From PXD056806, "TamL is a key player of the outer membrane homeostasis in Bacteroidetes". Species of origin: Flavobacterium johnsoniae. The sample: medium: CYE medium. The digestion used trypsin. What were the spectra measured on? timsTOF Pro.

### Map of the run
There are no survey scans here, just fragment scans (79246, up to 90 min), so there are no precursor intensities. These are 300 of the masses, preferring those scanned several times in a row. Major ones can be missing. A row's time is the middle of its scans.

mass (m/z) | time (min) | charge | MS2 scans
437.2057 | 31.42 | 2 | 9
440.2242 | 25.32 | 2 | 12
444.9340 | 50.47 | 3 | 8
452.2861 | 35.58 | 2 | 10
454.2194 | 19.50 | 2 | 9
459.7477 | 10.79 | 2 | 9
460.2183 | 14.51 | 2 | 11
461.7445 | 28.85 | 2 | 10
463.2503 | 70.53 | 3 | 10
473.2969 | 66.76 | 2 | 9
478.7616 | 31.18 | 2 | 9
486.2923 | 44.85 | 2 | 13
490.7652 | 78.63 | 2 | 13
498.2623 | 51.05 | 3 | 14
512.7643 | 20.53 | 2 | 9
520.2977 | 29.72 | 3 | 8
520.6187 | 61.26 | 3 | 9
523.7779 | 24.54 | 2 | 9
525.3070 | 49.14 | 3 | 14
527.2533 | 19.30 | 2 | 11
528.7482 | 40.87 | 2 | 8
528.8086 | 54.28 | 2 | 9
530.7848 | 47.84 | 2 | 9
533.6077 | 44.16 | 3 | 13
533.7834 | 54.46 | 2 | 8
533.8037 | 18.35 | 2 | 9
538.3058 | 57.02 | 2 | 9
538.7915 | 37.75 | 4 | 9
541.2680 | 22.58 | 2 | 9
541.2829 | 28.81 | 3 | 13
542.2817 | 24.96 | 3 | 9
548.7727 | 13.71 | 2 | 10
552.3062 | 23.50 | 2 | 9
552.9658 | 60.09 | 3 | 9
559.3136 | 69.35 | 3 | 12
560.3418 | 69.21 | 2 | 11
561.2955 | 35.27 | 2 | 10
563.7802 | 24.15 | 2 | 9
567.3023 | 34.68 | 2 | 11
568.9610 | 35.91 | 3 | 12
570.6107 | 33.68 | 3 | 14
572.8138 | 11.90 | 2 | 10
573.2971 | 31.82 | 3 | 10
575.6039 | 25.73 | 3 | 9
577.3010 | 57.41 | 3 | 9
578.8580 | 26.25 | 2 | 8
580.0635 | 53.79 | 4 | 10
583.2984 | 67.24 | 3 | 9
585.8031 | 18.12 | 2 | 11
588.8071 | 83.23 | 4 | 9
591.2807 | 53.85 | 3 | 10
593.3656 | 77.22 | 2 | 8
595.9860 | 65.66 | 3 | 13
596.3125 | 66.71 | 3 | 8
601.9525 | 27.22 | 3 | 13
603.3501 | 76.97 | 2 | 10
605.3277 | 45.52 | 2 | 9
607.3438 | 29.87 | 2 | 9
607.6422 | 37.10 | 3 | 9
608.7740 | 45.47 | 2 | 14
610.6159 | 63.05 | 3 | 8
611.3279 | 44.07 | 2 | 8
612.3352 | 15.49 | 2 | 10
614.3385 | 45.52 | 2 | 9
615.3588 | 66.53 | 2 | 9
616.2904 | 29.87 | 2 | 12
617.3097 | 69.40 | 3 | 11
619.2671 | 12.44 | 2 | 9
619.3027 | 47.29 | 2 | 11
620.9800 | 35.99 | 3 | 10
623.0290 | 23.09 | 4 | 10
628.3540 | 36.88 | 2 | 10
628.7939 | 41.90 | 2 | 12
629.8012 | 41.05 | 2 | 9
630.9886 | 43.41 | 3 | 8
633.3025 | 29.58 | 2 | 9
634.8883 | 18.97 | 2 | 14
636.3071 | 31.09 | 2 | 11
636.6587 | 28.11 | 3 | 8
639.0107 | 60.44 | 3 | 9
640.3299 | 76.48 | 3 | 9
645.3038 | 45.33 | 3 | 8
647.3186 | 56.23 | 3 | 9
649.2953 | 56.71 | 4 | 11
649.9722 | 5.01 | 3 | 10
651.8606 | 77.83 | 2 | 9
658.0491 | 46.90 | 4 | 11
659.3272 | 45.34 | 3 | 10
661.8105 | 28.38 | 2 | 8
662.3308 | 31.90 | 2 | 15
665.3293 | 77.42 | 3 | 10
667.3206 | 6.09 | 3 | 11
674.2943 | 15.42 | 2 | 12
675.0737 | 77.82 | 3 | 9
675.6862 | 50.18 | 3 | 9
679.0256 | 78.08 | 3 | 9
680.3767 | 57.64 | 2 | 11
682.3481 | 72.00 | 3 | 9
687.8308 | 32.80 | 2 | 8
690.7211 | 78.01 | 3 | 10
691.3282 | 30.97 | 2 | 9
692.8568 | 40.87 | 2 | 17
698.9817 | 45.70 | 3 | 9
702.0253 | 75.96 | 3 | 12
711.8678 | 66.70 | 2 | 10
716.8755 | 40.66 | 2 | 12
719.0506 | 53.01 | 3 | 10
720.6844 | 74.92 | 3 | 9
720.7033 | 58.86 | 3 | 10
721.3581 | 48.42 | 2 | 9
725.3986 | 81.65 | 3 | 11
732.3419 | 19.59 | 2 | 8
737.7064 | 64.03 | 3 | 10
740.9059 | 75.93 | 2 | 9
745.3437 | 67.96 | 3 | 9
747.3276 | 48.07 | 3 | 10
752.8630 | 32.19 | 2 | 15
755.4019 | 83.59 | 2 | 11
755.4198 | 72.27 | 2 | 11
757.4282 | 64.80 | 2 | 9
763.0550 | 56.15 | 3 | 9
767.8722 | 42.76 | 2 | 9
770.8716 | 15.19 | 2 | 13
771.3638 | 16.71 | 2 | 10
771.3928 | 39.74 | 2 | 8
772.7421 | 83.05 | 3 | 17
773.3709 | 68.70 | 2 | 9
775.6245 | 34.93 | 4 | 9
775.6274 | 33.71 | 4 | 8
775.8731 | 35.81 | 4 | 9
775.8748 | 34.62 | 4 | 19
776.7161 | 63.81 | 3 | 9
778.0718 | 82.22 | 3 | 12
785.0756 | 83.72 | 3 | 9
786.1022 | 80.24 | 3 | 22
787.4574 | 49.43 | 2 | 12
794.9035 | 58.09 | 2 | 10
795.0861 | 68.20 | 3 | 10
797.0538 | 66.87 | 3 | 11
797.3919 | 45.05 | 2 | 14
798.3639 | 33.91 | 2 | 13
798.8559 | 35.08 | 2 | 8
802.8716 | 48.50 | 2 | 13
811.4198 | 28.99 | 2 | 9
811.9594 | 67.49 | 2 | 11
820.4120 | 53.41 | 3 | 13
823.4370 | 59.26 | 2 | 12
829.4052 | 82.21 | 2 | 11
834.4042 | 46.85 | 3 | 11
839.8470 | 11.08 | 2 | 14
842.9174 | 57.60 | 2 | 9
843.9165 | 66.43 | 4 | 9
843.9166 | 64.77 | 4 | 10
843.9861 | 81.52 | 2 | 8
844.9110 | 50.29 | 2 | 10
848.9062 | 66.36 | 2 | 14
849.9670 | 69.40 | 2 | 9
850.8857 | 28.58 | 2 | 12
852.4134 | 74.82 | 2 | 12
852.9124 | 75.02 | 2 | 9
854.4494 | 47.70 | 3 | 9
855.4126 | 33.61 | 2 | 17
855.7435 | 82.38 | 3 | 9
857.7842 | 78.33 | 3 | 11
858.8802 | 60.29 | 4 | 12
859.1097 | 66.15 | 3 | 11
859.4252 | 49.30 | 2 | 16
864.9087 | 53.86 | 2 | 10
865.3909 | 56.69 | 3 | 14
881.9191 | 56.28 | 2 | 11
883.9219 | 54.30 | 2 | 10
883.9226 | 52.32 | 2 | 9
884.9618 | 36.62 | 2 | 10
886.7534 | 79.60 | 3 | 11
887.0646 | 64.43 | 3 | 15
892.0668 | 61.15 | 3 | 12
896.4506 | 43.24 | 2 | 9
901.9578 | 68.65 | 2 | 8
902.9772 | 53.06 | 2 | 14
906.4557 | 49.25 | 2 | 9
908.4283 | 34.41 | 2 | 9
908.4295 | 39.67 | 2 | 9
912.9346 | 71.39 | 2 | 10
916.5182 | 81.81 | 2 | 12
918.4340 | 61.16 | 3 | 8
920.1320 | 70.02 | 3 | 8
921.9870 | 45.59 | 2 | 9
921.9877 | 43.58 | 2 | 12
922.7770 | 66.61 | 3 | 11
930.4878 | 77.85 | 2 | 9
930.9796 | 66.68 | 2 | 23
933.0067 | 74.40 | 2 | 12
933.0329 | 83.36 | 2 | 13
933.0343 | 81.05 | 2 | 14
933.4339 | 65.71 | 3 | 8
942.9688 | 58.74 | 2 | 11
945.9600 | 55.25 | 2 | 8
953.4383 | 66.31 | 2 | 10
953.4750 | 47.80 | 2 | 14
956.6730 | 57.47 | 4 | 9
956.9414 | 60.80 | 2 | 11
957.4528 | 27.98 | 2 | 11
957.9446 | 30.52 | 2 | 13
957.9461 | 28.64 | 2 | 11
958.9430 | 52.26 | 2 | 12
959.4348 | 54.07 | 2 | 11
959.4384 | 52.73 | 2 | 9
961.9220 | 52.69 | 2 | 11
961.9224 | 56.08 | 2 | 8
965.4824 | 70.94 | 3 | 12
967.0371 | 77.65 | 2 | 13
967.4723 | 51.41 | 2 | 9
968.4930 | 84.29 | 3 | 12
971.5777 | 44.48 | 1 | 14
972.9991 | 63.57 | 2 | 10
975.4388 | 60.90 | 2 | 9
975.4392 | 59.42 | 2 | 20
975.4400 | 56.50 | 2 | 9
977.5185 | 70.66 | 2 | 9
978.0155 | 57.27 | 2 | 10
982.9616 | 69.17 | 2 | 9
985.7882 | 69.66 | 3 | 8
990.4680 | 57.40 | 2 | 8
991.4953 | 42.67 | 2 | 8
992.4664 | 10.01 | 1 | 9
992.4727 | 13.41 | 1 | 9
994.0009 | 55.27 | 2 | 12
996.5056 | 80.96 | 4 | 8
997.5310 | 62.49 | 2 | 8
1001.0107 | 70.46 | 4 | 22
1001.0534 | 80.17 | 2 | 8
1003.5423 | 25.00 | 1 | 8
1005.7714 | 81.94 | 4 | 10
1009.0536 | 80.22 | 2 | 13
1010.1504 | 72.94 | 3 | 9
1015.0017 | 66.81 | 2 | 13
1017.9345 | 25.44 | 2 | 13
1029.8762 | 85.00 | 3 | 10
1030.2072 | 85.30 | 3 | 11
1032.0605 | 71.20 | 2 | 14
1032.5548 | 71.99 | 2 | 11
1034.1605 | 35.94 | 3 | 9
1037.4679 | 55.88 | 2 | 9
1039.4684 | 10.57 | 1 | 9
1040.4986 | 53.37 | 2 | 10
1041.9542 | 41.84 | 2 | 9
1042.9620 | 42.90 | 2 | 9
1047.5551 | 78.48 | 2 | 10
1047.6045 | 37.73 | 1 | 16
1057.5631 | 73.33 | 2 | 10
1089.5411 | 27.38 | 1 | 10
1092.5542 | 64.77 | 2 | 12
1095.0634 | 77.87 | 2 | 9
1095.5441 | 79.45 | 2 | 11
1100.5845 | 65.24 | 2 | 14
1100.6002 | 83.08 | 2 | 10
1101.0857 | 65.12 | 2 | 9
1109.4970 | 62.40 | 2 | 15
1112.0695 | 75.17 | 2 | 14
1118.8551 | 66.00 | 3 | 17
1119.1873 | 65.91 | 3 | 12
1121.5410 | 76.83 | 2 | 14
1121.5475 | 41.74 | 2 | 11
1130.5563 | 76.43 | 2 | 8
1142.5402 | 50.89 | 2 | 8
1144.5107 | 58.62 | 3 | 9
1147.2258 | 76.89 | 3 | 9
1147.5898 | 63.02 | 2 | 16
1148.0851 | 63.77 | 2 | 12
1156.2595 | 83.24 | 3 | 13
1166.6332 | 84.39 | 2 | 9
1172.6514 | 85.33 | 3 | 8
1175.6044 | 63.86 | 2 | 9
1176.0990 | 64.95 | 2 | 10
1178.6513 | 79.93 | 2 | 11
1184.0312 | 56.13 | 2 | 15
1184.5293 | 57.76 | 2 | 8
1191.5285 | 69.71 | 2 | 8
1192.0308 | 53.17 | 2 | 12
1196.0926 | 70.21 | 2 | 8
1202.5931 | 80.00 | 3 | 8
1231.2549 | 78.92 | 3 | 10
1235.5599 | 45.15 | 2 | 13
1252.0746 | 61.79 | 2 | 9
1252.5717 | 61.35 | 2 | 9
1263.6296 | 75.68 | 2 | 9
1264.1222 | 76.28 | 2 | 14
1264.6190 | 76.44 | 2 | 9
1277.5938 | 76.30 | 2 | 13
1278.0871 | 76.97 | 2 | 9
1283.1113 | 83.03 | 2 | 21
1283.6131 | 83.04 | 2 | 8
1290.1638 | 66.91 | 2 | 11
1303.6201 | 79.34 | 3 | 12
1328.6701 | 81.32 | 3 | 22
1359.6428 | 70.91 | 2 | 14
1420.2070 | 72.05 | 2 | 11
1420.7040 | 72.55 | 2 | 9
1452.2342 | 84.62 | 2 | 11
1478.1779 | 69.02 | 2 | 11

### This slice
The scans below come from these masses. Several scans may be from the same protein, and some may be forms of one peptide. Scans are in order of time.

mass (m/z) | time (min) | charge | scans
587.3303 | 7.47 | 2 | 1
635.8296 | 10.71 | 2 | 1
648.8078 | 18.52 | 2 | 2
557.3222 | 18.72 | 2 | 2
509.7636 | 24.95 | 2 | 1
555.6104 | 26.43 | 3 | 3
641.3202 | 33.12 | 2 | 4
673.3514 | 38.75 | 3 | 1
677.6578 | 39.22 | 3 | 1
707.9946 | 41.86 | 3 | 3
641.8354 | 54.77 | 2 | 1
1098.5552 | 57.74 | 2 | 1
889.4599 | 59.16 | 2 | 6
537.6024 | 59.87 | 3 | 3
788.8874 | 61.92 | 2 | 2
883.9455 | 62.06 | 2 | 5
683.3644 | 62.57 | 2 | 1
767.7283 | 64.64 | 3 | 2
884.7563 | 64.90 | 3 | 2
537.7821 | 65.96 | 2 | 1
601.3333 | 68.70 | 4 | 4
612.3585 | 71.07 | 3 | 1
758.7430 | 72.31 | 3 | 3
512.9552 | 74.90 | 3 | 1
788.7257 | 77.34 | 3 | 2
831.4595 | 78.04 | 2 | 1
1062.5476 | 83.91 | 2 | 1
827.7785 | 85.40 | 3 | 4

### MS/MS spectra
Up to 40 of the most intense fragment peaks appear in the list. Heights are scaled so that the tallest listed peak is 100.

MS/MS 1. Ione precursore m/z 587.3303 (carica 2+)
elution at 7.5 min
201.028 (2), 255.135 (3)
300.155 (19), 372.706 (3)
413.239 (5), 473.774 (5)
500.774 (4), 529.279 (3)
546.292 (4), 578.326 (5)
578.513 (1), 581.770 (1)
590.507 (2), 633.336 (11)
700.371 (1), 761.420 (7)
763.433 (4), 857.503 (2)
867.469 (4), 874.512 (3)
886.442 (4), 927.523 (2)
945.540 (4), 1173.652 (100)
What each peak is: 546.292 -> y4 | 633.336 -> y5 | 761.420 -> y6 | 874.512 -> y7 | 945.540 -> y8 | 300.155 -> b3 | 413.239 -> b4 | 529.279 -> y4-17 | 372.706 -> y6-17(2+) | 927.523 -> y8-18 | 578.326 -> precursor-18(2+) | 1173.652 -> precursor
Best match: IDALKSENKR
Certainty: 99%
Source protein: Uncharacterized protein (Fjoh_4288, A5FBW9)

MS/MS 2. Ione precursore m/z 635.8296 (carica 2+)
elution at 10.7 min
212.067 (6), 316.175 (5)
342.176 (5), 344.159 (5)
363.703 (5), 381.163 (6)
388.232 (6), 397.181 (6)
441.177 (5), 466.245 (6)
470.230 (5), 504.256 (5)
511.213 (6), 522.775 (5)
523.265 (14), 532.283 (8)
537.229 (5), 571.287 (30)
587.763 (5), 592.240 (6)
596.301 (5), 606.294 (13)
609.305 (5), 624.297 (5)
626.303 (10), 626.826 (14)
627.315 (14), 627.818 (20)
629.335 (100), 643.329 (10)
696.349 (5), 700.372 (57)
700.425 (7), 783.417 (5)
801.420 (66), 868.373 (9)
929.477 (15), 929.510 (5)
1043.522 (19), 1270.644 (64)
What each peak is: 388.232 -> y3 | 532.283 -> y5 | 629.335 -> y6 | 700.372 -> y7 | 801.420 -> y8 | 929.477 -> y9 | 1043.522 -> y10 | 342.176 -> b3 | 470.230 -> b4 | 571.287 -> b5 | 626.826 -> precursor-18(2+) | 627.315 -> precursor-17(2+) | 1270.644 -> precursor | 344.159 -> internal NQT | 627.818 -> precursor-17(2+)+i
Best match: LNNQTAPSGNVR
Certainty: 99%
Source protein: Acriflavin resistance protein (Fjoh_4285, A5FBY4)

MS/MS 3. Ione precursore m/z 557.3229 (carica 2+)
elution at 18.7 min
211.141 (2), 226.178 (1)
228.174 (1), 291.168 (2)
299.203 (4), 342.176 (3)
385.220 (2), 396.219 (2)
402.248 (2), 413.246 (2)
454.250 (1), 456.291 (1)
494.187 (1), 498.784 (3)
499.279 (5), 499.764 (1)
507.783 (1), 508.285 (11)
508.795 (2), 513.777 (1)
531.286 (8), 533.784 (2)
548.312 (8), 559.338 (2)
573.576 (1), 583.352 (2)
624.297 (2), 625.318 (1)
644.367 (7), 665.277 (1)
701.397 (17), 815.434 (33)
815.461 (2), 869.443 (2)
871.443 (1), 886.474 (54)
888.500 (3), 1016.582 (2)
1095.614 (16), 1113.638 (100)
What each peak is: 402.248 -> y3 | 531.286 -> y4 | 644.367 -> y5 | 701.397 -> y6 | 815.434 -> y7 | 886.474 -> y8 | 507.783 -> y9(2+) | 228.174 -> b2 | 299.203 -> b3 | 413.246 -> b4 | 583.352 -> b6 | 385.220 -> y3-17 | 869.443 -> y8-17 | 498.784 -> y9-18(2+) | 499.279 -> y9-17(2+) | 211.141 -> b2-17 | 396.219 -> b4-17 | 548.312 -> precursor-18(2+) | 1113.638 -> precursor
Best match: VKANGIELNR
Certainty: 99%
Source protein: Large ribosomal subunit protein bL20 (rplT, A5FP04)

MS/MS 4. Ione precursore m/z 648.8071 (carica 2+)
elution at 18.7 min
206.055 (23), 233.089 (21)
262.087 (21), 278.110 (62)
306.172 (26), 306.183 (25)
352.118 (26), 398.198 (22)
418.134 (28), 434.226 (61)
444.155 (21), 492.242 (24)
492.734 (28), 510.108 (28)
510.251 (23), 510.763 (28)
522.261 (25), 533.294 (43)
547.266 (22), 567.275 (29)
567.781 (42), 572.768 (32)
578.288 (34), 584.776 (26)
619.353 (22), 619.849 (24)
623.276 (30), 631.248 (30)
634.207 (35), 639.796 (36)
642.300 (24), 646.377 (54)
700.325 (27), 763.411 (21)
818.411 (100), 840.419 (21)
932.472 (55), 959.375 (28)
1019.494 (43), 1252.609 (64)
What each peak is: 434.226 -> y4 | 533.294 -> y5 | 646.377 -> y6 | 818.411 -> y8 | 932.472 -> y9 | 1019.494 -> y10 | 510.251 -> y10(2+) | 567.275 -> y11(2+) | 278.110 -> b2 | 634.207 -> b6-17 | 639.796 -> precursor-18(2+)
Best match: YNSNGDLVETGK
Certainty: 99%
Source protein: MORN repeat protein (Fjoh_0610, A5FMC4)

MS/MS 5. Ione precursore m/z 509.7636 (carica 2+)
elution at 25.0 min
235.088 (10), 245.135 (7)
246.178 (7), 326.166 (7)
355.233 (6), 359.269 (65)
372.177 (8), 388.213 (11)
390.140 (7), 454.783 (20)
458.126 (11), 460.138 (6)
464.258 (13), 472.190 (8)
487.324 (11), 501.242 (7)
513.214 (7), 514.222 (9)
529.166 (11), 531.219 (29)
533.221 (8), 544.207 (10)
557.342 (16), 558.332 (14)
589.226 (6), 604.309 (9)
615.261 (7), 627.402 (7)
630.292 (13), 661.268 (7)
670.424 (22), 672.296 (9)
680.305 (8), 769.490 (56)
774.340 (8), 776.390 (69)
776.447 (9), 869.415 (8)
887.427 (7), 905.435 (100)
What each peak is: 246.178 -> y2 | 359.269 -> y3 | 487.324 -> y5 | 776.390 -> y7 | 905.435 -> y8 | 372.177 -> b3 | 589.226 -> b5 | 887.427 -> y8-18
Best match: LEEC(cam)GALVK
Certainty: 99%
Source protein: Uncharacterized protein (Fjoh_4288, A5FBW9)

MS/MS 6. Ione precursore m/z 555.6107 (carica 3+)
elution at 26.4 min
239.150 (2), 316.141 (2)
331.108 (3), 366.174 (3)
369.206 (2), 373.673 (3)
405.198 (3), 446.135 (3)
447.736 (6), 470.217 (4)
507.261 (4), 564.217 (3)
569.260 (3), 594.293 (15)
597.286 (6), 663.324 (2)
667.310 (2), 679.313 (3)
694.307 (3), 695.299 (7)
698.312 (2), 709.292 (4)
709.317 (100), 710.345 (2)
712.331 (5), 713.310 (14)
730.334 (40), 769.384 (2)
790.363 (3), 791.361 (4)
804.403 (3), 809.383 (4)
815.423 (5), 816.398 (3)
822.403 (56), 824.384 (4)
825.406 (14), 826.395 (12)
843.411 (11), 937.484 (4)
What each peak is: none
Best match: not identified

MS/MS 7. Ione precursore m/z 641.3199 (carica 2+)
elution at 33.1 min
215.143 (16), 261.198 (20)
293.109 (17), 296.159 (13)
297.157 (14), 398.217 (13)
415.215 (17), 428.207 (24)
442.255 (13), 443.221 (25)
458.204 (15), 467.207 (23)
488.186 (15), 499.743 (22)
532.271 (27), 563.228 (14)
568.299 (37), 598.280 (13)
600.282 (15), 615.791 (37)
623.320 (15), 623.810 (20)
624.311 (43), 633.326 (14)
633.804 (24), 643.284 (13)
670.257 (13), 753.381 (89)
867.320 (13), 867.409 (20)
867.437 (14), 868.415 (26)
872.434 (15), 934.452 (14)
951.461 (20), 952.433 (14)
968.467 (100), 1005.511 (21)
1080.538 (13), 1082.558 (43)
What each peak is: 753.381 -> y6 | 867.409 -> y7 | 968.467 -> y8 | 415.215 -> b4 | 951.461 -> y8-17 | 532.271 -> y9-18(2+) | 296.159 -> b3-18 | 598.280 -> b6-18
Best match: EALTNSYENIK
Certainty: 90%
Source protein: 8-oxo-dGTP pyrophosphatase MutT, NUDIX family (SAMN05444388_105352, A0A1M5PFA8)

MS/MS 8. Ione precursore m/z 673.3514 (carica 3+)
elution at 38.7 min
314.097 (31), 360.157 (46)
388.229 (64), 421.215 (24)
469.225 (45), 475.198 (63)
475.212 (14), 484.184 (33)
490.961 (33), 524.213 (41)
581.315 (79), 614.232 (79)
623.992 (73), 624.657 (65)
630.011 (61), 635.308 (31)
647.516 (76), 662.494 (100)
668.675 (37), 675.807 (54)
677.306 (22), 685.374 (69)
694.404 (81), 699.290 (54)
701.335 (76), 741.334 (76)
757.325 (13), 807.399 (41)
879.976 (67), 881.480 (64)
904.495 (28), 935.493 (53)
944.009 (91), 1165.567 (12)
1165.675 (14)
What each peak is: 388.229 -> y7(2+) | 904.495 -> y8 | 694.404 -> y12(2+) | 879.976 -> y15(2+) | 944.009 -> y16(2+) | 935.493 -> y16-17(2+)
Best match: MQENQIKLEEC(cam)GALVKK
Certainty: 90%
Source protein: Uncharacterized protein (Fjoh_4288, A5FBW9)

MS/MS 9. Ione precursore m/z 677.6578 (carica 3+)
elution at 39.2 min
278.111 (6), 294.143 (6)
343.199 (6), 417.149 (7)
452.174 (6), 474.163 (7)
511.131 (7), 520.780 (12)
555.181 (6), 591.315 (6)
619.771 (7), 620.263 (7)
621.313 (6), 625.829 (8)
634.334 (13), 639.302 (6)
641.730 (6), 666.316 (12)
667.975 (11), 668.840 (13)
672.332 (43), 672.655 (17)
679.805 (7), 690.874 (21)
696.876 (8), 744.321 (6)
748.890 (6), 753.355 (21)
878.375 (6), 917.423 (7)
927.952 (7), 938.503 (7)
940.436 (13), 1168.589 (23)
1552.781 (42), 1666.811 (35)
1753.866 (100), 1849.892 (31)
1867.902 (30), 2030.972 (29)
Against scan 4, this peptide measures about 734.35 Da heavier. Shared peaks include scan 4's b2. Shifted by that mass: scan 4's y4 to 1168.589 (y10 here), y8 to 1552.781 (y14 here), y9 to 1666.811 (y15 here), y10 to 1753.866 (y16 here).
What each peak is: 938.503 -> y8 | 1168.589 -> y10 | 634.334 -> y11(2+) | 690.874 -> y12(2+) | 1552.781 -> y14 | 1666.811 -> y15 | 1753.866 -> y16 | 1867.902 -> y17 | 278.111 -> b2 | 625.829 -> y11-17(2+) | 1849.892 -> y17-18 | 2030.972 -> precursor
Best match: YNSNGDLVETGKYSQDLK
Certainty: 90%
Source protein: MORN repeat protein (Fjoh_0610, A5FMC4)

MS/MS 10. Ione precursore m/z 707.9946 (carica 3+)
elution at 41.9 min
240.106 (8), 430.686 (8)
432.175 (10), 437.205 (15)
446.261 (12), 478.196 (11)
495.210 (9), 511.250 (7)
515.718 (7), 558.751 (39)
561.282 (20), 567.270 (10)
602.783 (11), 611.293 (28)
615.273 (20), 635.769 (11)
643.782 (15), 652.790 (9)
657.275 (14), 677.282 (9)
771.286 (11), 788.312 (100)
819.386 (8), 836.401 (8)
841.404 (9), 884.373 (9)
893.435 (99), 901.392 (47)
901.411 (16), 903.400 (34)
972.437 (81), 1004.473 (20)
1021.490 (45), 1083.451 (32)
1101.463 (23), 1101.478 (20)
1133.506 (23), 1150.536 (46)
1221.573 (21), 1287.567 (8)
What each peak is: 446.261 -> y4 | 561.282 -> y5 | 893.435 -> y8 | 1021.490 -> y9 | 511.250 -> y9(2+) | 1150.536 -> y10 | 1221.573 -> y11 | 611.293 -> y11(2+) | 432.175 -> b3 | 788.312 -> b6 | 901.392 -> b7 | 972.437 -> b8 | 1101.478 -> b9 | 615.273 -> b10(2+) | 643.782 -> b11(2+) | 819.386 -> y7-17 | 1004.473 -> y9-17 | 1133.506 -> y10-17 | 602.783 -> y11-17(2+) | 771.286 -> b6-17 | 884.373 -> b7-17
Best match: MYHNNQLAEQGQFDEGLK
Certainty: 99%
Source protein: MORN repeat protein (Fjoh_0610, A5FMC4)

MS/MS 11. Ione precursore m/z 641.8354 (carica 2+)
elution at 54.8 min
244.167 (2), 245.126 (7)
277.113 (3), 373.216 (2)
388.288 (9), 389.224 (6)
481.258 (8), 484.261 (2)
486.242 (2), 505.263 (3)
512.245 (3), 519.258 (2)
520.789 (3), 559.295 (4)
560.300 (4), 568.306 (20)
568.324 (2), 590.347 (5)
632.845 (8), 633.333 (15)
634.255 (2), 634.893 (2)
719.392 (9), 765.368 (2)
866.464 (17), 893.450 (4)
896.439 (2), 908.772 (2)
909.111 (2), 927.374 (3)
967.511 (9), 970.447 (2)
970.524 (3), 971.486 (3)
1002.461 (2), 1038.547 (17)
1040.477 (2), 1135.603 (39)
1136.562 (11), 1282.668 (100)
What each peak is: 388.288 -> y3 | 590.347 -> y5 | 719.392 -> y6 | 866.464 -> y7 | 967.511 -> y8 | 484.261 -> y8(2+) | 1038.547 -> y9 | 1135.603 -> y10 | 568.306 -> y10(2+) | 245.126 -> b2 | 512.245 -> b9(2+) | 1136.562 -> b10 | 559.295 -> y10-18(2+) | 633.333 -> precursor-17(2+) | 1282.668 -> precursor
Best match: FPATFESDKIK
Certainty: 99%
Source protein: Cytochrome C oxidase Cbb3 (Fjoh_2540, A5FGU4)

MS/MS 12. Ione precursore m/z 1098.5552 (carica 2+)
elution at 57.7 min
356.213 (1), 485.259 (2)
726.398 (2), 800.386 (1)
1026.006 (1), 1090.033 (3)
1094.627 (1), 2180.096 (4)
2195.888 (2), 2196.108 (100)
What each peak is: 485.259 -> b4 | 726.398 -> b6 | 1090.033 -> precursor-17(2+) | 2196.108 -> precursor
Best match: ELEIIQDSNTLNSYKEATK
Certainty: 60%
Other candidates: another sequence or form (prob. 40%)
Source protein: MORN repeat protein (Fjoh_0610, A5FMC4), if the peptide is right

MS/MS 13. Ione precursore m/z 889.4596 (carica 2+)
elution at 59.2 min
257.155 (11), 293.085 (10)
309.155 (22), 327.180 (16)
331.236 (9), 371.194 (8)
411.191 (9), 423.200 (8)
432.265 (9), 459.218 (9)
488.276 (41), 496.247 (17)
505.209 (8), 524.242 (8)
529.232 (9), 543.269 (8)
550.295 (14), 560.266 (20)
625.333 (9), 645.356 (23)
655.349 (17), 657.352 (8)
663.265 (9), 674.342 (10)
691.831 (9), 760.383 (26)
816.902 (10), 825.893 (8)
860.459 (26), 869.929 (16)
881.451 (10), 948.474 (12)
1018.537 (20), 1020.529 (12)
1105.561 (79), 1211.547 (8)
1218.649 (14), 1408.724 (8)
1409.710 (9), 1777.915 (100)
What each peak is: 488.276 -> y5 | 860.459 -> y8 | 1018.537 -> y10 | 1105.561 -> y11 | 1218.649 -> y12 | 459.218 -> b6 | 560.266 -> b7 | 760.383 -> b9 | 1777.915 -> precursor
Best match: GGGLSSTISGTQMLGGVQK
Certainty: 90%
Source protein: Protein-export membrane protein SecG (SAMN05444388_10151, A0A1M5FQF8)

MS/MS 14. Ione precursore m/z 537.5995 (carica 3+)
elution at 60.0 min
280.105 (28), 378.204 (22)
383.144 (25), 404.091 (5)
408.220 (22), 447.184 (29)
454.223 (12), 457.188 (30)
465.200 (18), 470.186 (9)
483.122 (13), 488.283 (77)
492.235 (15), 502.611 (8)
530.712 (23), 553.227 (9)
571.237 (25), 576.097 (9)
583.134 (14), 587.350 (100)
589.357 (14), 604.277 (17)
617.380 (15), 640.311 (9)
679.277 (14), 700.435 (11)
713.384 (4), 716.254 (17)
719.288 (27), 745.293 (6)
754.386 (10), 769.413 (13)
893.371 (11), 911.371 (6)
What each peak is: 488.283 -> y4 | 587.350 -> y5 | 700.435 -> y6 | 470.186 -> b4 | 571.237 -> b5 | 911.371 -> b8 | 553.227 -> b5-18 | 893.371 -> b8-18 | 447.184 -> b8-18(2+)
Best match: SHNMTPDQIVEAIR
Certainty: 90%
Source protein: Acriflavin resistance protein (Fjoh_4285, A5FBY4)

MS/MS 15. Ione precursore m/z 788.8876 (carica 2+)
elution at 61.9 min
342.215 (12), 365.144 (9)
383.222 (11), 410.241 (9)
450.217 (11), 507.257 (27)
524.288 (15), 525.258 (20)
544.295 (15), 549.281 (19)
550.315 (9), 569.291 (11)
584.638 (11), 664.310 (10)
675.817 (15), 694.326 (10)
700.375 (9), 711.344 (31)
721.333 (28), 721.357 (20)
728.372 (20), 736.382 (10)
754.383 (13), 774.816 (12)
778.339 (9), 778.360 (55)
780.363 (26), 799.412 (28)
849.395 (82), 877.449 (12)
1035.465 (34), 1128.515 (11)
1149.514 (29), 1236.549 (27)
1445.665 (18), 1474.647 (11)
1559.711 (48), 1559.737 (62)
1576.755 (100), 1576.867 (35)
What each peak is: 549.281 -> y5 | 1035.465 -> y9 | 524.288 -> b6-18 | 525.258 -> b6-17 | 780.363 -> precursor-17(2+) | 1576.755 -> precursor
Best match: GGIEKGEDIEATAMR
Certainty: 55%
Other candidates: another sequence or form (prob. 45%)
Source protein: 8-oxo-dGTP pyrophosphatase MutT, NUDIX family (SAMN05444388_105352, A0A1M5PFA8), if the peptide is right

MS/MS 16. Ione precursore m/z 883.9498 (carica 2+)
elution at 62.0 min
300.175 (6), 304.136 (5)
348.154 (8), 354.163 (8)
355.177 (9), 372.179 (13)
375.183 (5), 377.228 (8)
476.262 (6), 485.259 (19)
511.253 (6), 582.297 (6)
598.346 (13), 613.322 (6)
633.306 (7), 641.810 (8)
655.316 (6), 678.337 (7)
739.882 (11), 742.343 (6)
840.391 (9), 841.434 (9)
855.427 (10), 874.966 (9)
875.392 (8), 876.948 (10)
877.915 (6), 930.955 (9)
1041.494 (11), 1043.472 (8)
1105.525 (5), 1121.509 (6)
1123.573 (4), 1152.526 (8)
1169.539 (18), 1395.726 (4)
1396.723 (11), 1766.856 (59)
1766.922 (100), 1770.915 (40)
What each peak is: 511.253 -> y4 | 1041.494 -> y9 | 1169.539 -> y10 | 641.810 -> y11(2+) | 1395.726 -> y12 | 372.179 -> b3 | 485.259 -> b4 | 598.346 -> b5 | 841.434 -> b7 | 1152.526 -> y10-17 | 633.306 -> y11-17(2+) | 354.163 -> b3-18
Best match: ELEIIQDSNTLNSYK
Certainty: 90%
Source protein: MORN repeat protein (Fjoh_0610, A5FMC4)

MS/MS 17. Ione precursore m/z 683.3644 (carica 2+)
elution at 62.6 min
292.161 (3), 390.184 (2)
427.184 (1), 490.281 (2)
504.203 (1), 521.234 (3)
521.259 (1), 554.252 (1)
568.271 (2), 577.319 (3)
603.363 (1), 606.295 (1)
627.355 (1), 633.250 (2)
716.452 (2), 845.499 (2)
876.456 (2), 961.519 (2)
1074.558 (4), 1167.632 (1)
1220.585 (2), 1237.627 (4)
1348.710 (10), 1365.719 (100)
What each peak is: 490.281 -> y4 | 603.363 -> y5 | 716.452 -> y6 | 845.499 -> y7 | 1074.558 -> y9 | 1237.627 -> y10 | 292.161 -> b2 | 521.234 -> b4 | 876.456 -> b7 | 1220.585 -> y10-17 | 504.203 -> b4-17 | 633.250 -> b5-17 | 1365.719 -> precursor
Best match: KYNDELIALMR
Certainty: 99%
Source protein: Uncharacterized protein (Fjoh_4288, A5FBW9)

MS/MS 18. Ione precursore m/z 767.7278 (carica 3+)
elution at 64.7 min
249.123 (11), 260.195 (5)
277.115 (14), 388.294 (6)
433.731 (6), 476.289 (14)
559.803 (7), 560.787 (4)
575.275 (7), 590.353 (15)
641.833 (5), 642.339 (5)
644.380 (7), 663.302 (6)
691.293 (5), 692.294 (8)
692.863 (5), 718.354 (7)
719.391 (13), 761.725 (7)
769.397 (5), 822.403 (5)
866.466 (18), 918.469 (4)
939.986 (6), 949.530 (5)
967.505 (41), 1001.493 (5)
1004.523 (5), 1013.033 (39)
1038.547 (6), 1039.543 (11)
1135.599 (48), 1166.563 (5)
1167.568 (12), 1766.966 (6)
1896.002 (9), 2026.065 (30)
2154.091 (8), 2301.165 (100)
Compared with scan 11, this peptide measures about 1018.51 Da heavier. Recurring here: that scan's y3, y5, y6, y7, y8, y9 and y10.
What each peak is: 260.195 -> y2 | 388.294 -> y3 | 590.353 -> y5 | 719.391 -> y6 | 866.466 -> y7 | 433.731 -> y7(2+) | 967.505 -> y8 | 1038.547 -> y9 | 1135.599 -> y10 | 641.833 -> y11(2+) | 1766.966 -> y16 | 1896.002 -> y17 | 1013.033 -> y18(2+) | 2154.091 -> y19 | 277.115 -> b2 | 691.293 -> b6 | 918.469 -> b8 | 1166.563 -> b10 | 718.354 -> b13(2+) | 939.986 -> y17-17(2+) | 1004.523 -> y18-17(2+) | 1001.493 -> b9-18 | 575.275 -> b10-17(2+) | 249.123 -> a2 | 761.725 -> precursor-18(3+) | 2301.165 -> precursor | 476.289 -> internal KVTF | 642.339 -> y11(2+)+i
Best match: FEEEGVKVTFPATFESDKIK
Certainty: 99%
Source protein: Cytochrome C oxidase Cbb3 (Fjoh_2540, A5FGU4)

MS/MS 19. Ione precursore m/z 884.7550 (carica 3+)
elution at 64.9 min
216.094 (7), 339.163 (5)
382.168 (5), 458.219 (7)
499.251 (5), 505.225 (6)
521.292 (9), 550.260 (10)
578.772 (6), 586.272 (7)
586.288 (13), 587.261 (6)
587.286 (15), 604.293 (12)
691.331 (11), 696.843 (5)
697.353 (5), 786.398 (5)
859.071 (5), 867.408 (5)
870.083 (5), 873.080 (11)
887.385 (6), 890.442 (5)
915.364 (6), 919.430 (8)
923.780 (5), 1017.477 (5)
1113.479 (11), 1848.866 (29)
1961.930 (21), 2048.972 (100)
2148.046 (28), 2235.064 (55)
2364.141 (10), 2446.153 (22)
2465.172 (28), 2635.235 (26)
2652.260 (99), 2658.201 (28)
What each peak is: 521.292 -> y5 | 696.843 -> y12(2+) | 867.408 -> y15(2+) | 1848.866 -> y16 | 1961.930 -> y17 | 2048.972 -> y18 | 2148.046 -> y19 | 2235.064 -> y20 | 505.225 -> b5 | 604.293 -> b6 | 691.331 -> b7 | 919.430 -> b9 | 2446.153 -> y22-18 | 586.288 -> b6-18 | 587.261 -> b6-17 | 786.398 -> b8-18 | 2652.260 -> precursor
Best match: TSTQSVSLDPEDEESIHYISSISK
Certainty: 90%
Source protein: Acriflavin resistance protein (Fjoh_4285, A5FBY4)

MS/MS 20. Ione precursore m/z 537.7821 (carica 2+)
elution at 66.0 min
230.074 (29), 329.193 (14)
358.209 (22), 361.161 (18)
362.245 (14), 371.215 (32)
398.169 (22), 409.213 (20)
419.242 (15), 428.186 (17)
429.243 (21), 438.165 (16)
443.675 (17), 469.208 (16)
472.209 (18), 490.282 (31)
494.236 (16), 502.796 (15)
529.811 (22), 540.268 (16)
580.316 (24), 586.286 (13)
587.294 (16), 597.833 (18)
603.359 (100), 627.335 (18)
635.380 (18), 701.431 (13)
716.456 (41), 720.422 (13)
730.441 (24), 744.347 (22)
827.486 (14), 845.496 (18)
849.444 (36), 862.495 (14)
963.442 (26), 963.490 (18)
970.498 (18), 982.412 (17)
Compared with scan 17, this peptide measures about 291.16 Da lighter. The peaks in common include that scan's y4, y5, y6 and y7. Moved by the same mass: that scan's b4 to 230.074 (b2 here).
What each peak is: 419.242 -> y3 | 490.282 -> y4 | 603.359 -> y5 | 716.456 -> y6 | 845.496 -> y7 | 230.074 -> b2 | 472.209 -> b4 | 827.486 -> y7-18
Best match: NDELIALMR
Certainty: 99%
Source protein: Uncharacterized protein (Fjoh_4288, A5FBW9)

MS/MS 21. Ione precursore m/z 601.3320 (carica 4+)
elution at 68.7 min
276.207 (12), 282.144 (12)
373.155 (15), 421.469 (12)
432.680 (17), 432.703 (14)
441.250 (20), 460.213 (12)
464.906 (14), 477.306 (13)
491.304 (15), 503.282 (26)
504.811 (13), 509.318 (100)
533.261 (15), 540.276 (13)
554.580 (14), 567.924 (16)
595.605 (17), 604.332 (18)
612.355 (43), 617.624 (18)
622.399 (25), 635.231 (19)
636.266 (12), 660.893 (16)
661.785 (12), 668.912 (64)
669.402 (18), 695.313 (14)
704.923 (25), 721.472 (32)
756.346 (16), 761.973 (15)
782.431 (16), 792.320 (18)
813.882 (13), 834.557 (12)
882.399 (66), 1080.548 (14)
What each peak is: 509.318 -> y4 | 622.399 -> y5 | 721.472 -> y6 | 834.557 -> y7 | 504.811 -> y9(2+) | 612.355 -> y11(2+) | 668.912 -> y12(2+) | 882.399 -> b7 | 491.304 -> y4-18 | 636.266 -> b5-17 | 432.703 -> b7-18(2+)
Best match: KFDFDTQIALTNSSIVIPHKK
Certainty: 90%
Source protein: Cytochrome C oxidase Cbb3 (Fjoh_2540, A5FGU4)

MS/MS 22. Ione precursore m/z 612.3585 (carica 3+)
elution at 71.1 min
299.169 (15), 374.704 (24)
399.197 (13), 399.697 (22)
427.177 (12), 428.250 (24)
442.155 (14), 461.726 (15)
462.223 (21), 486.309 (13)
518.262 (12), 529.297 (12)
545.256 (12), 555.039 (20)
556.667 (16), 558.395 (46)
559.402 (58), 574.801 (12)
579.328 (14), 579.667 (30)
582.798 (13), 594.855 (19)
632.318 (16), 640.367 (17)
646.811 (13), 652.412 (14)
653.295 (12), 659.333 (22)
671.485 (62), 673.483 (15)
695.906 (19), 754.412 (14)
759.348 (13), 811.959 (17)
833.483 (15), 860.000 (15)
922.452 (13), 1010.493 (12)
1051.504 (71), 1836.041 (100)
What each peak is: 558.395 -> y5 | 671.485 -> y6 | 428.250 -> b4 | 529.297 -> b5 | 922.452 -> b8 | 461.726 -> b8(2+) | 1051.504 -> b9 | 582.798 -> b10(2+) | 594.855 -> y10-17(2+) | 695.906 -> y12-17(2+)
Best match: VAKETTYEEILAVLKK
Certainty: 90%
Source protein: Glyceraldehyde-3-phosphate dehydrogenase (SAMN05444388_10260, A0A1M6XR97)

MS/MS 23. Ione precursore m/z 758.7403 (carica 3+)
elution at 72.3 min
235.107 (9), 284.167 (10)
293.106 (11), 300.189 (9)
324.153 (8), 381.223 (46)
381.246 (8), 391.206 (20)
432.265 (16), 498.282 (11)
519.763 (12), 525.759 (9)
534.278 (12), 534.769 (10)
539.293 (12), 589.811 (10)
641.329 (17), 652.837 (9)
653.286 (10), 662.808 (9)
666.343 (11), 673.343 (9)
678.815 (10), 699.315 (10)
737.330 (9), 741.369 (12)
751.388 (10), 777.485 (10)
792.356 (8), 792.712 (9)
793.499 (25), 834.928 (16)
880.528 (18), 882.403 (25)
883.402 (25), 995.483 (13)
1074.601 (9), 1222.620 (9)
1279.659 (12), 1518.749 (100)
What each peak is: 284.167 -> y2 | 381.223 -> y3 | 793.499 -> y7 | 880.528 -> y8 | 653.286 -> b5 | 882.403 -> b7 | 995.483 -> b8 | 741.369 -> b13(2+) | 883.402 -> b7+i
Best match: KFDFDTQIALTNSSIVIPHK
Certainty: 90%
Source protein: Cytochrome C oxidase Cbb3 (Fjoh_2540, A5FGU4)

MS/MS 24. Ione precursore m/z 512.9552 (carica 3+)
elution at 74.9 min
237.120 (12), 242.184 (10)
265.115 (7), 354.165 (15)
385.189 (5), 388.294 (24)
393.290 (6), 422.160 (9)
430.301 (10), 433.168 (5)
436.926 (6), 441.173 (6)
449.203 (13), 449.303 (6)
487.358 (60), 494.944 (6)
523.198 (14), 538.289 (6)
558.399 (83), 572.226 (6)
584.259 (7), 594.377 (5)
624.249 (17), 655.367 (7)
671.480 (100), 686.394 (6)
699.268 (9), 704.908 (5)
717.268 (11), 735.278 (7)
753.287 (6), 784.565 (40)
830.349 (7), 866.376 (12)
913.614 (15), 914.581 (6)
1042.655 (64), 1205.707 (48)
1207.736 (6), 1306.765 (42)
Against scan 22, this peptide measures about 298.21 Da lighter. Shared peaks include that scan's y5 and y6. Moved by the same mass: that scan's b8 to 624.249 (b5 here), b9 to 753.287 (b6 here).
What each peak is: 388.294 -> y3 | 487.358 -> y4 | 558.399 -> y5 | 671.480 -> y6 | 784.565 -> y7 | 913.614 -> y8 | 1042.655 -> y9 | 1205.707 -> y10 | 1306.765 -> y11 | 624.249 -> b5 | 753.287 -> b6 | 866.376 -> b7 | 735.278 -> b6-18 | 242.184 -> internal LK
Best match: ETTYEEILAVLKK
Certainty: 99%
Source protein: Glyceraldehyde-3-phosphate dehydrogenase (SAMN05444388_10260, A0A1M6XR97)

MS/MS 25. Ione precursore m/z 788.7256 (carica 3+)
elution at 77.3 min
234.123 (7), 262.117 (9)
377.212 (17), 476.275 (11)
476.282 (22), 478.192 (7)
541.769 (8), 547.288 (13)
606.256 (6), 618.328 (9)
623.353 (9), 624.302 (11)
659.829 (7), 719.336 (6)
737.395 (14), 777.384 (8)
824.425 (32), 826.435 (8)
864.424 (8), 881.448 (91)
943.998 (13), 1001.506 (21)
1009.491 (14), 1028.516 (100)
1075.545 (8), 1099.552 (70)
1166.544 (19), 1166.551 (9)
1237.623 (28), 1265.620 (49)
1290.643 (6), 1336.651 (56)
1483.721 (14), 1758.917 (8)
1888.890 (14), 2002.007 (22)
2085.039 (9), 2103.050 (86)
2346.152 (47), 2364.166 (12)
What each peak is: none
Best match: unassigned

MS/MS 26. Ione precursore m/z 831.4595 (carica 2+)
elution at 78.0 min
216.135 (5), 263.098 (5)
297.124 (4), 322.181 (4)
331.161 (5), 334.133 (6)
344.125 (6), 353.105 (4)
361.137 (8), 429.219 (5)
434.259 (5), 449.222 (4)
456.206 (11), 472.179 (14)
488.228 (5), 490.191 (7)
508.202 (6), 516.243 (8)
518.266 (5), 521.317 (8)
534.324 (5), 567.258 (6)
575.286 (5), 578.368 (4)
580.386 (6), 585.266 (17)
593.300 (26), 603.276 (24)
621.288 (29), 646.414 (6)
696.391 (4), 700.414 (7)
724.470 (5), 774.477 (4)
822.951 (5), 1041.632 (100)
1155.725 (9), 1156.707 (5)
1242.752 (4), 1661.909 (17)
What each peak is: 434.259 -> y4 | 646.414 -> y6 | 774.477 -> y7 | 1041.632 -> y10 | 521.317 -> y10(2+) | 700.414 -> y14(2+) | 263.098 -> b2 | 334.133 -> b3 | 508.202 -> b5 | 621.288 -> b6 | 216.135 -> y2-18 | 490.191 -> b5-18 | 603.276 -> b6-18 | 822.951 -> precursor-17(2+) | 1661.909 -> precursor | 361.137 -> internal DASS
Best match: FDASSLPIGQLVLSSK
Certainty: 90%
Source protein: Acriflavin resistance protein (Fjoh_4285, A5FBY4)

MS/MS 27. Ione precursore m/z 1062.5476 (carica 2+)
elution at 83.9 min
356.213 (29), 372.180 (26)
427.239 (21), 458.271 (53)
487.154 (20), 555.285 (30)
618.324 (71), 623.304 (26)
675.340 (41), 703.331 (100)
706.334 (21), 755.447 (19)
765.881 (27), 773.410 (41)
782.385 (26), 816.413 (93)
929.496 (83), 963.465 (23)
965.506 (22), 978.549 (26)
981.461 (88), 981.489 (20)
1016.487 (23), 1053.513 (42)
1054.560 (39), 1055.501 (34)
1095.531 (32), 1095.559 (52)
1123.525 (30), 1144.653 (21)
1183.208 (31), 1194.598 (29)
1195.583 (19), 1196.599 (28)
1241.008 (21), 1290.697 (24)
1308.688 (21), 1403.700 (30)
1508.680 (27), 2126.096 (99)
What each peak is: 618.324 -> y6 | 981.461 -> y9 | 1195.583 -> y11 | 1308.688 -> y12 | 356.213 -> b3 | 703.331 -> b6 | 816.413 -> b7 | 929.496 -> b8 | 963.465 -> y9-18 | 675.340 -> a6
Best match: LLEESMILTLAEYGLESGR
Certainty: 90%
Source protein: Octanoyltransferase (lipB, A5FIL6)

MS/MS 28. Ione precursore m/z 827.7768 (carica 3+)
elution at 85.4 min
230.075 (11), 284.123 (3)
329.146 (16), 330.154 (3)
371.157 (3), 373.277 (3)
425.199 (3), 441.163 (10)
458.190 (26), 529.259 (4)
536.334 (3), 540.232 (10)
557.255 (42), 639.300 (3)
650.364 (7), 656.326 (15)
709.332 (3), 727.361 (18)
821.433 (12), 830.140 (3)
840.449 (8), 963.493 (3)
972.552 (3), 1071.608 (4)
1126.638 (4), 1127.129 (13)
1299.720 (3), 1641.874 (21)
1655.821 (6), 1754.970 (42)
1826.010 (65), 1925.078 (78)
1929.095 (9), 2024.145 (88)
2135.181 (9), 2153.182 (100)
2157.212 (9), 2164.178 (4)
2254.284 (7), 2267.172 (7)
What each peak is: 373.277 -> y3 | 536.334 -> y4 | 972.552 -> y8 | 1071.608 -> y9 | 1299.720 -> y11 | 650.364 -> y11(2+) | 1641.874 -> y14 | 821.433 -> y14(2+) | 1754.970 -> y15 | 1826.010 -> y16 | 1925.078 -> y17 | 2024.145 -> y18 | 2153.182 -> y19 | 1126.638 -> y20(2+) | 230.075 -> b2 | 329.146 -> b3 | 458.190 -> b4 | 557.255 -> b5 | 656.326 -> b6 | 727.361 -> b7 | 840.449 -> b8 | 2135.181 -> y19-18 | 441.163 -> b4-17 | 540.232 -> b5-17 | 639.300 -> b6-17 | 529.259 -> a5
Best match: DNVEVVAINDLLDVDHLAYLLK
Certainty: 99%
Source protein: Glyceraldehyde-3-phosphate dehydrogenase (SAMN05444388_10260, A0A1M6XR97)

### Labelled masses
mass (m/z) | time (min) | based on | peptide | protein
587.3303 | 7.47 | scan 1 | IDALKSENKR | Uncharacterized protein (A5FBW9)
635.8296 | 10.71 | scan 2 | LNNQTAPSGNVR | Acriflavin resistance protein (A5FBY4)
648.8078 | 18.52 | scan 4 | YNSNGDLVETGK | MORN repeat protein (A5FMC4)
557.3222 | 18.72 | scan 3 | VKANGIELNR | rplT
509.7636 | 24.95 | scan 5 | LEEC(cam)GALVK | Uncharacterized protein (A5FBW9)
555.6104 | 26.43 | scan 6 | no label | -
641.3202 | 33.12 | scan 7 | EALTNSYENIK | 8-oxo-dGTP pyrophosphatase MutT, NUDIX family (A0A1M5PFA8)
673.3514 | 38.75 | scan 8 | MQENQIKLEEC(cam)GALVKK | Uncharacterized protein (A5FBW9)
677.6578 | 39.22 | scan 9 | YNSNGDLVETGKYSQDLK | MORN repeat protein (A5FMC4)
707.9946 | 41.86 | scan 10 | MYHNNQLAEQGQFDEGLK | MORN repeat protein (A5FMC4)
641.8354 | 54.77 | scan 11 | FPATFESDKIK | Cytochrome C oxidase Cbb3 (A5FGU4)
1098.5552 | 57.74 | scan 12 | ELEIIQDSNTLNSYKEATK (uncertain) | MORN repeat protein (A5FMC4), if the peptide is right
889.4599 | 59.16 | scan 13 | GGGLSSTISGTQMLGGVQK | Protein-export membrane protein SecG (A0A1M5FQF8)
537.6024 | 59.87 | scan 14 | SHNMTPDQIVEAIR | Acriflavin resistance protein (A5FBY4)
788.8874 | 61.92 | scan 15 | GGIEKGEDIEATAMR (uncertain) | 8-oxo-dGTP pyrophosphatase MutT, NUDIX family (A0A1M5PFA8), if the peptide is right
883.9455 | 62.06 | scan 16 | ELEIIQDSNTLNSYK | MORN repeat protein (A5FMC4)
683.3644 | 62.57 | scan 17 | KYNDELIALMR | Uncharacterized protein (A5FBW9)
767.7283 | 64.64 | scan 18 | FEEEGVKVTFPATFESDKIK | Cytochrome C oxidase Cbb3 (A5FGU4)
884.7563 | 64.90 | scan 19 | TSTQSVSLDPEDEESIHYISSISK | Acriflavin resistance protein (A5FBY4)
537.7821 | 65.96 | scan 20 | NDELIALMR | Uncharacterized protein (A5FBW9)
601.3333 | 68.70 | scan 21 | KFDFDTQIALTNSSIVIPHKK | Cytochrome C oxidase Cbb3 (A5FGU4)
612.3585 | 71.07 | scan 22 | VAKETTYEEILAVLKK | Glyceraldehyde-3-phosphate dehydrogenase (A0A1M6XR97)
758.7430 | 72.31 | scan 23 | KFDFDTQIALTNSSIVIPHK | Cytochrome C oxidase Cbb3 (A5FGU4)
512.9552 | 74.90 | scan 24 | ETTYEEILAVLKK | Glyceraldehyde-3-phosphate dehydrogenase (A0A1M6XR97)
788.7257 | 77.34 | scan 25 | no label | -
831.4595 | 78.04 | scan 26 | FDASSLPIGQLVLSSK | Acriflavin resistance protein (A5FBY4)
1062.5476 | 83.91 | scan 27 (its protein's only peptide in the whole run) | LLEESMILTLAEYGLESGR | lipB (rests on one peptide)
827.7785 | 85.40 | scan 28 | DNVEVVAINDLLDVDHLAYLLK | Glyceraldehyde-3-phosphate dehydrogenase (A0A1M6XR97)

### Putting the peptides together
- Scans 1, 5, 8, 17 and 20: 5 peptides of Uncharacterized protein (Fjoh_4288, A5FBW9). These scans cover residues 44-53 and 213-239 of its 245 residues.
- Scans 2, 14, 19 and 26: 4 peptides of Acriflavin resistance protein (Fjoh_4285, A5FBY4). These scans cover residues 131-146, 195-220 and 1067-1090 of its 1095 residues.
- Scans 4, 9, 10 and 16: 4 peptides of MORN repeat protein (Fjoh_0610, A5FMC4). These scans cover residues 81-98, 129-146 and 197-211 of its 262 residues. Scan 12 may belong here too.
- Scans 11, 18, 21 and 23: 4 peptides of Cytochrome C oxidase Cbb3 (Fjoh_2540, A5FGU4). These scans cover residues 70-89 and 101-121 of its 149 residues.
- Scans 22, 24 and 28: 3 peptides of Glyceraldehyde-3-phosphate dehydrogenase (SAMN05444388_10260, A0A1M6XR97). These scans cover residues 26-47 and 248-263 of its 334 residues.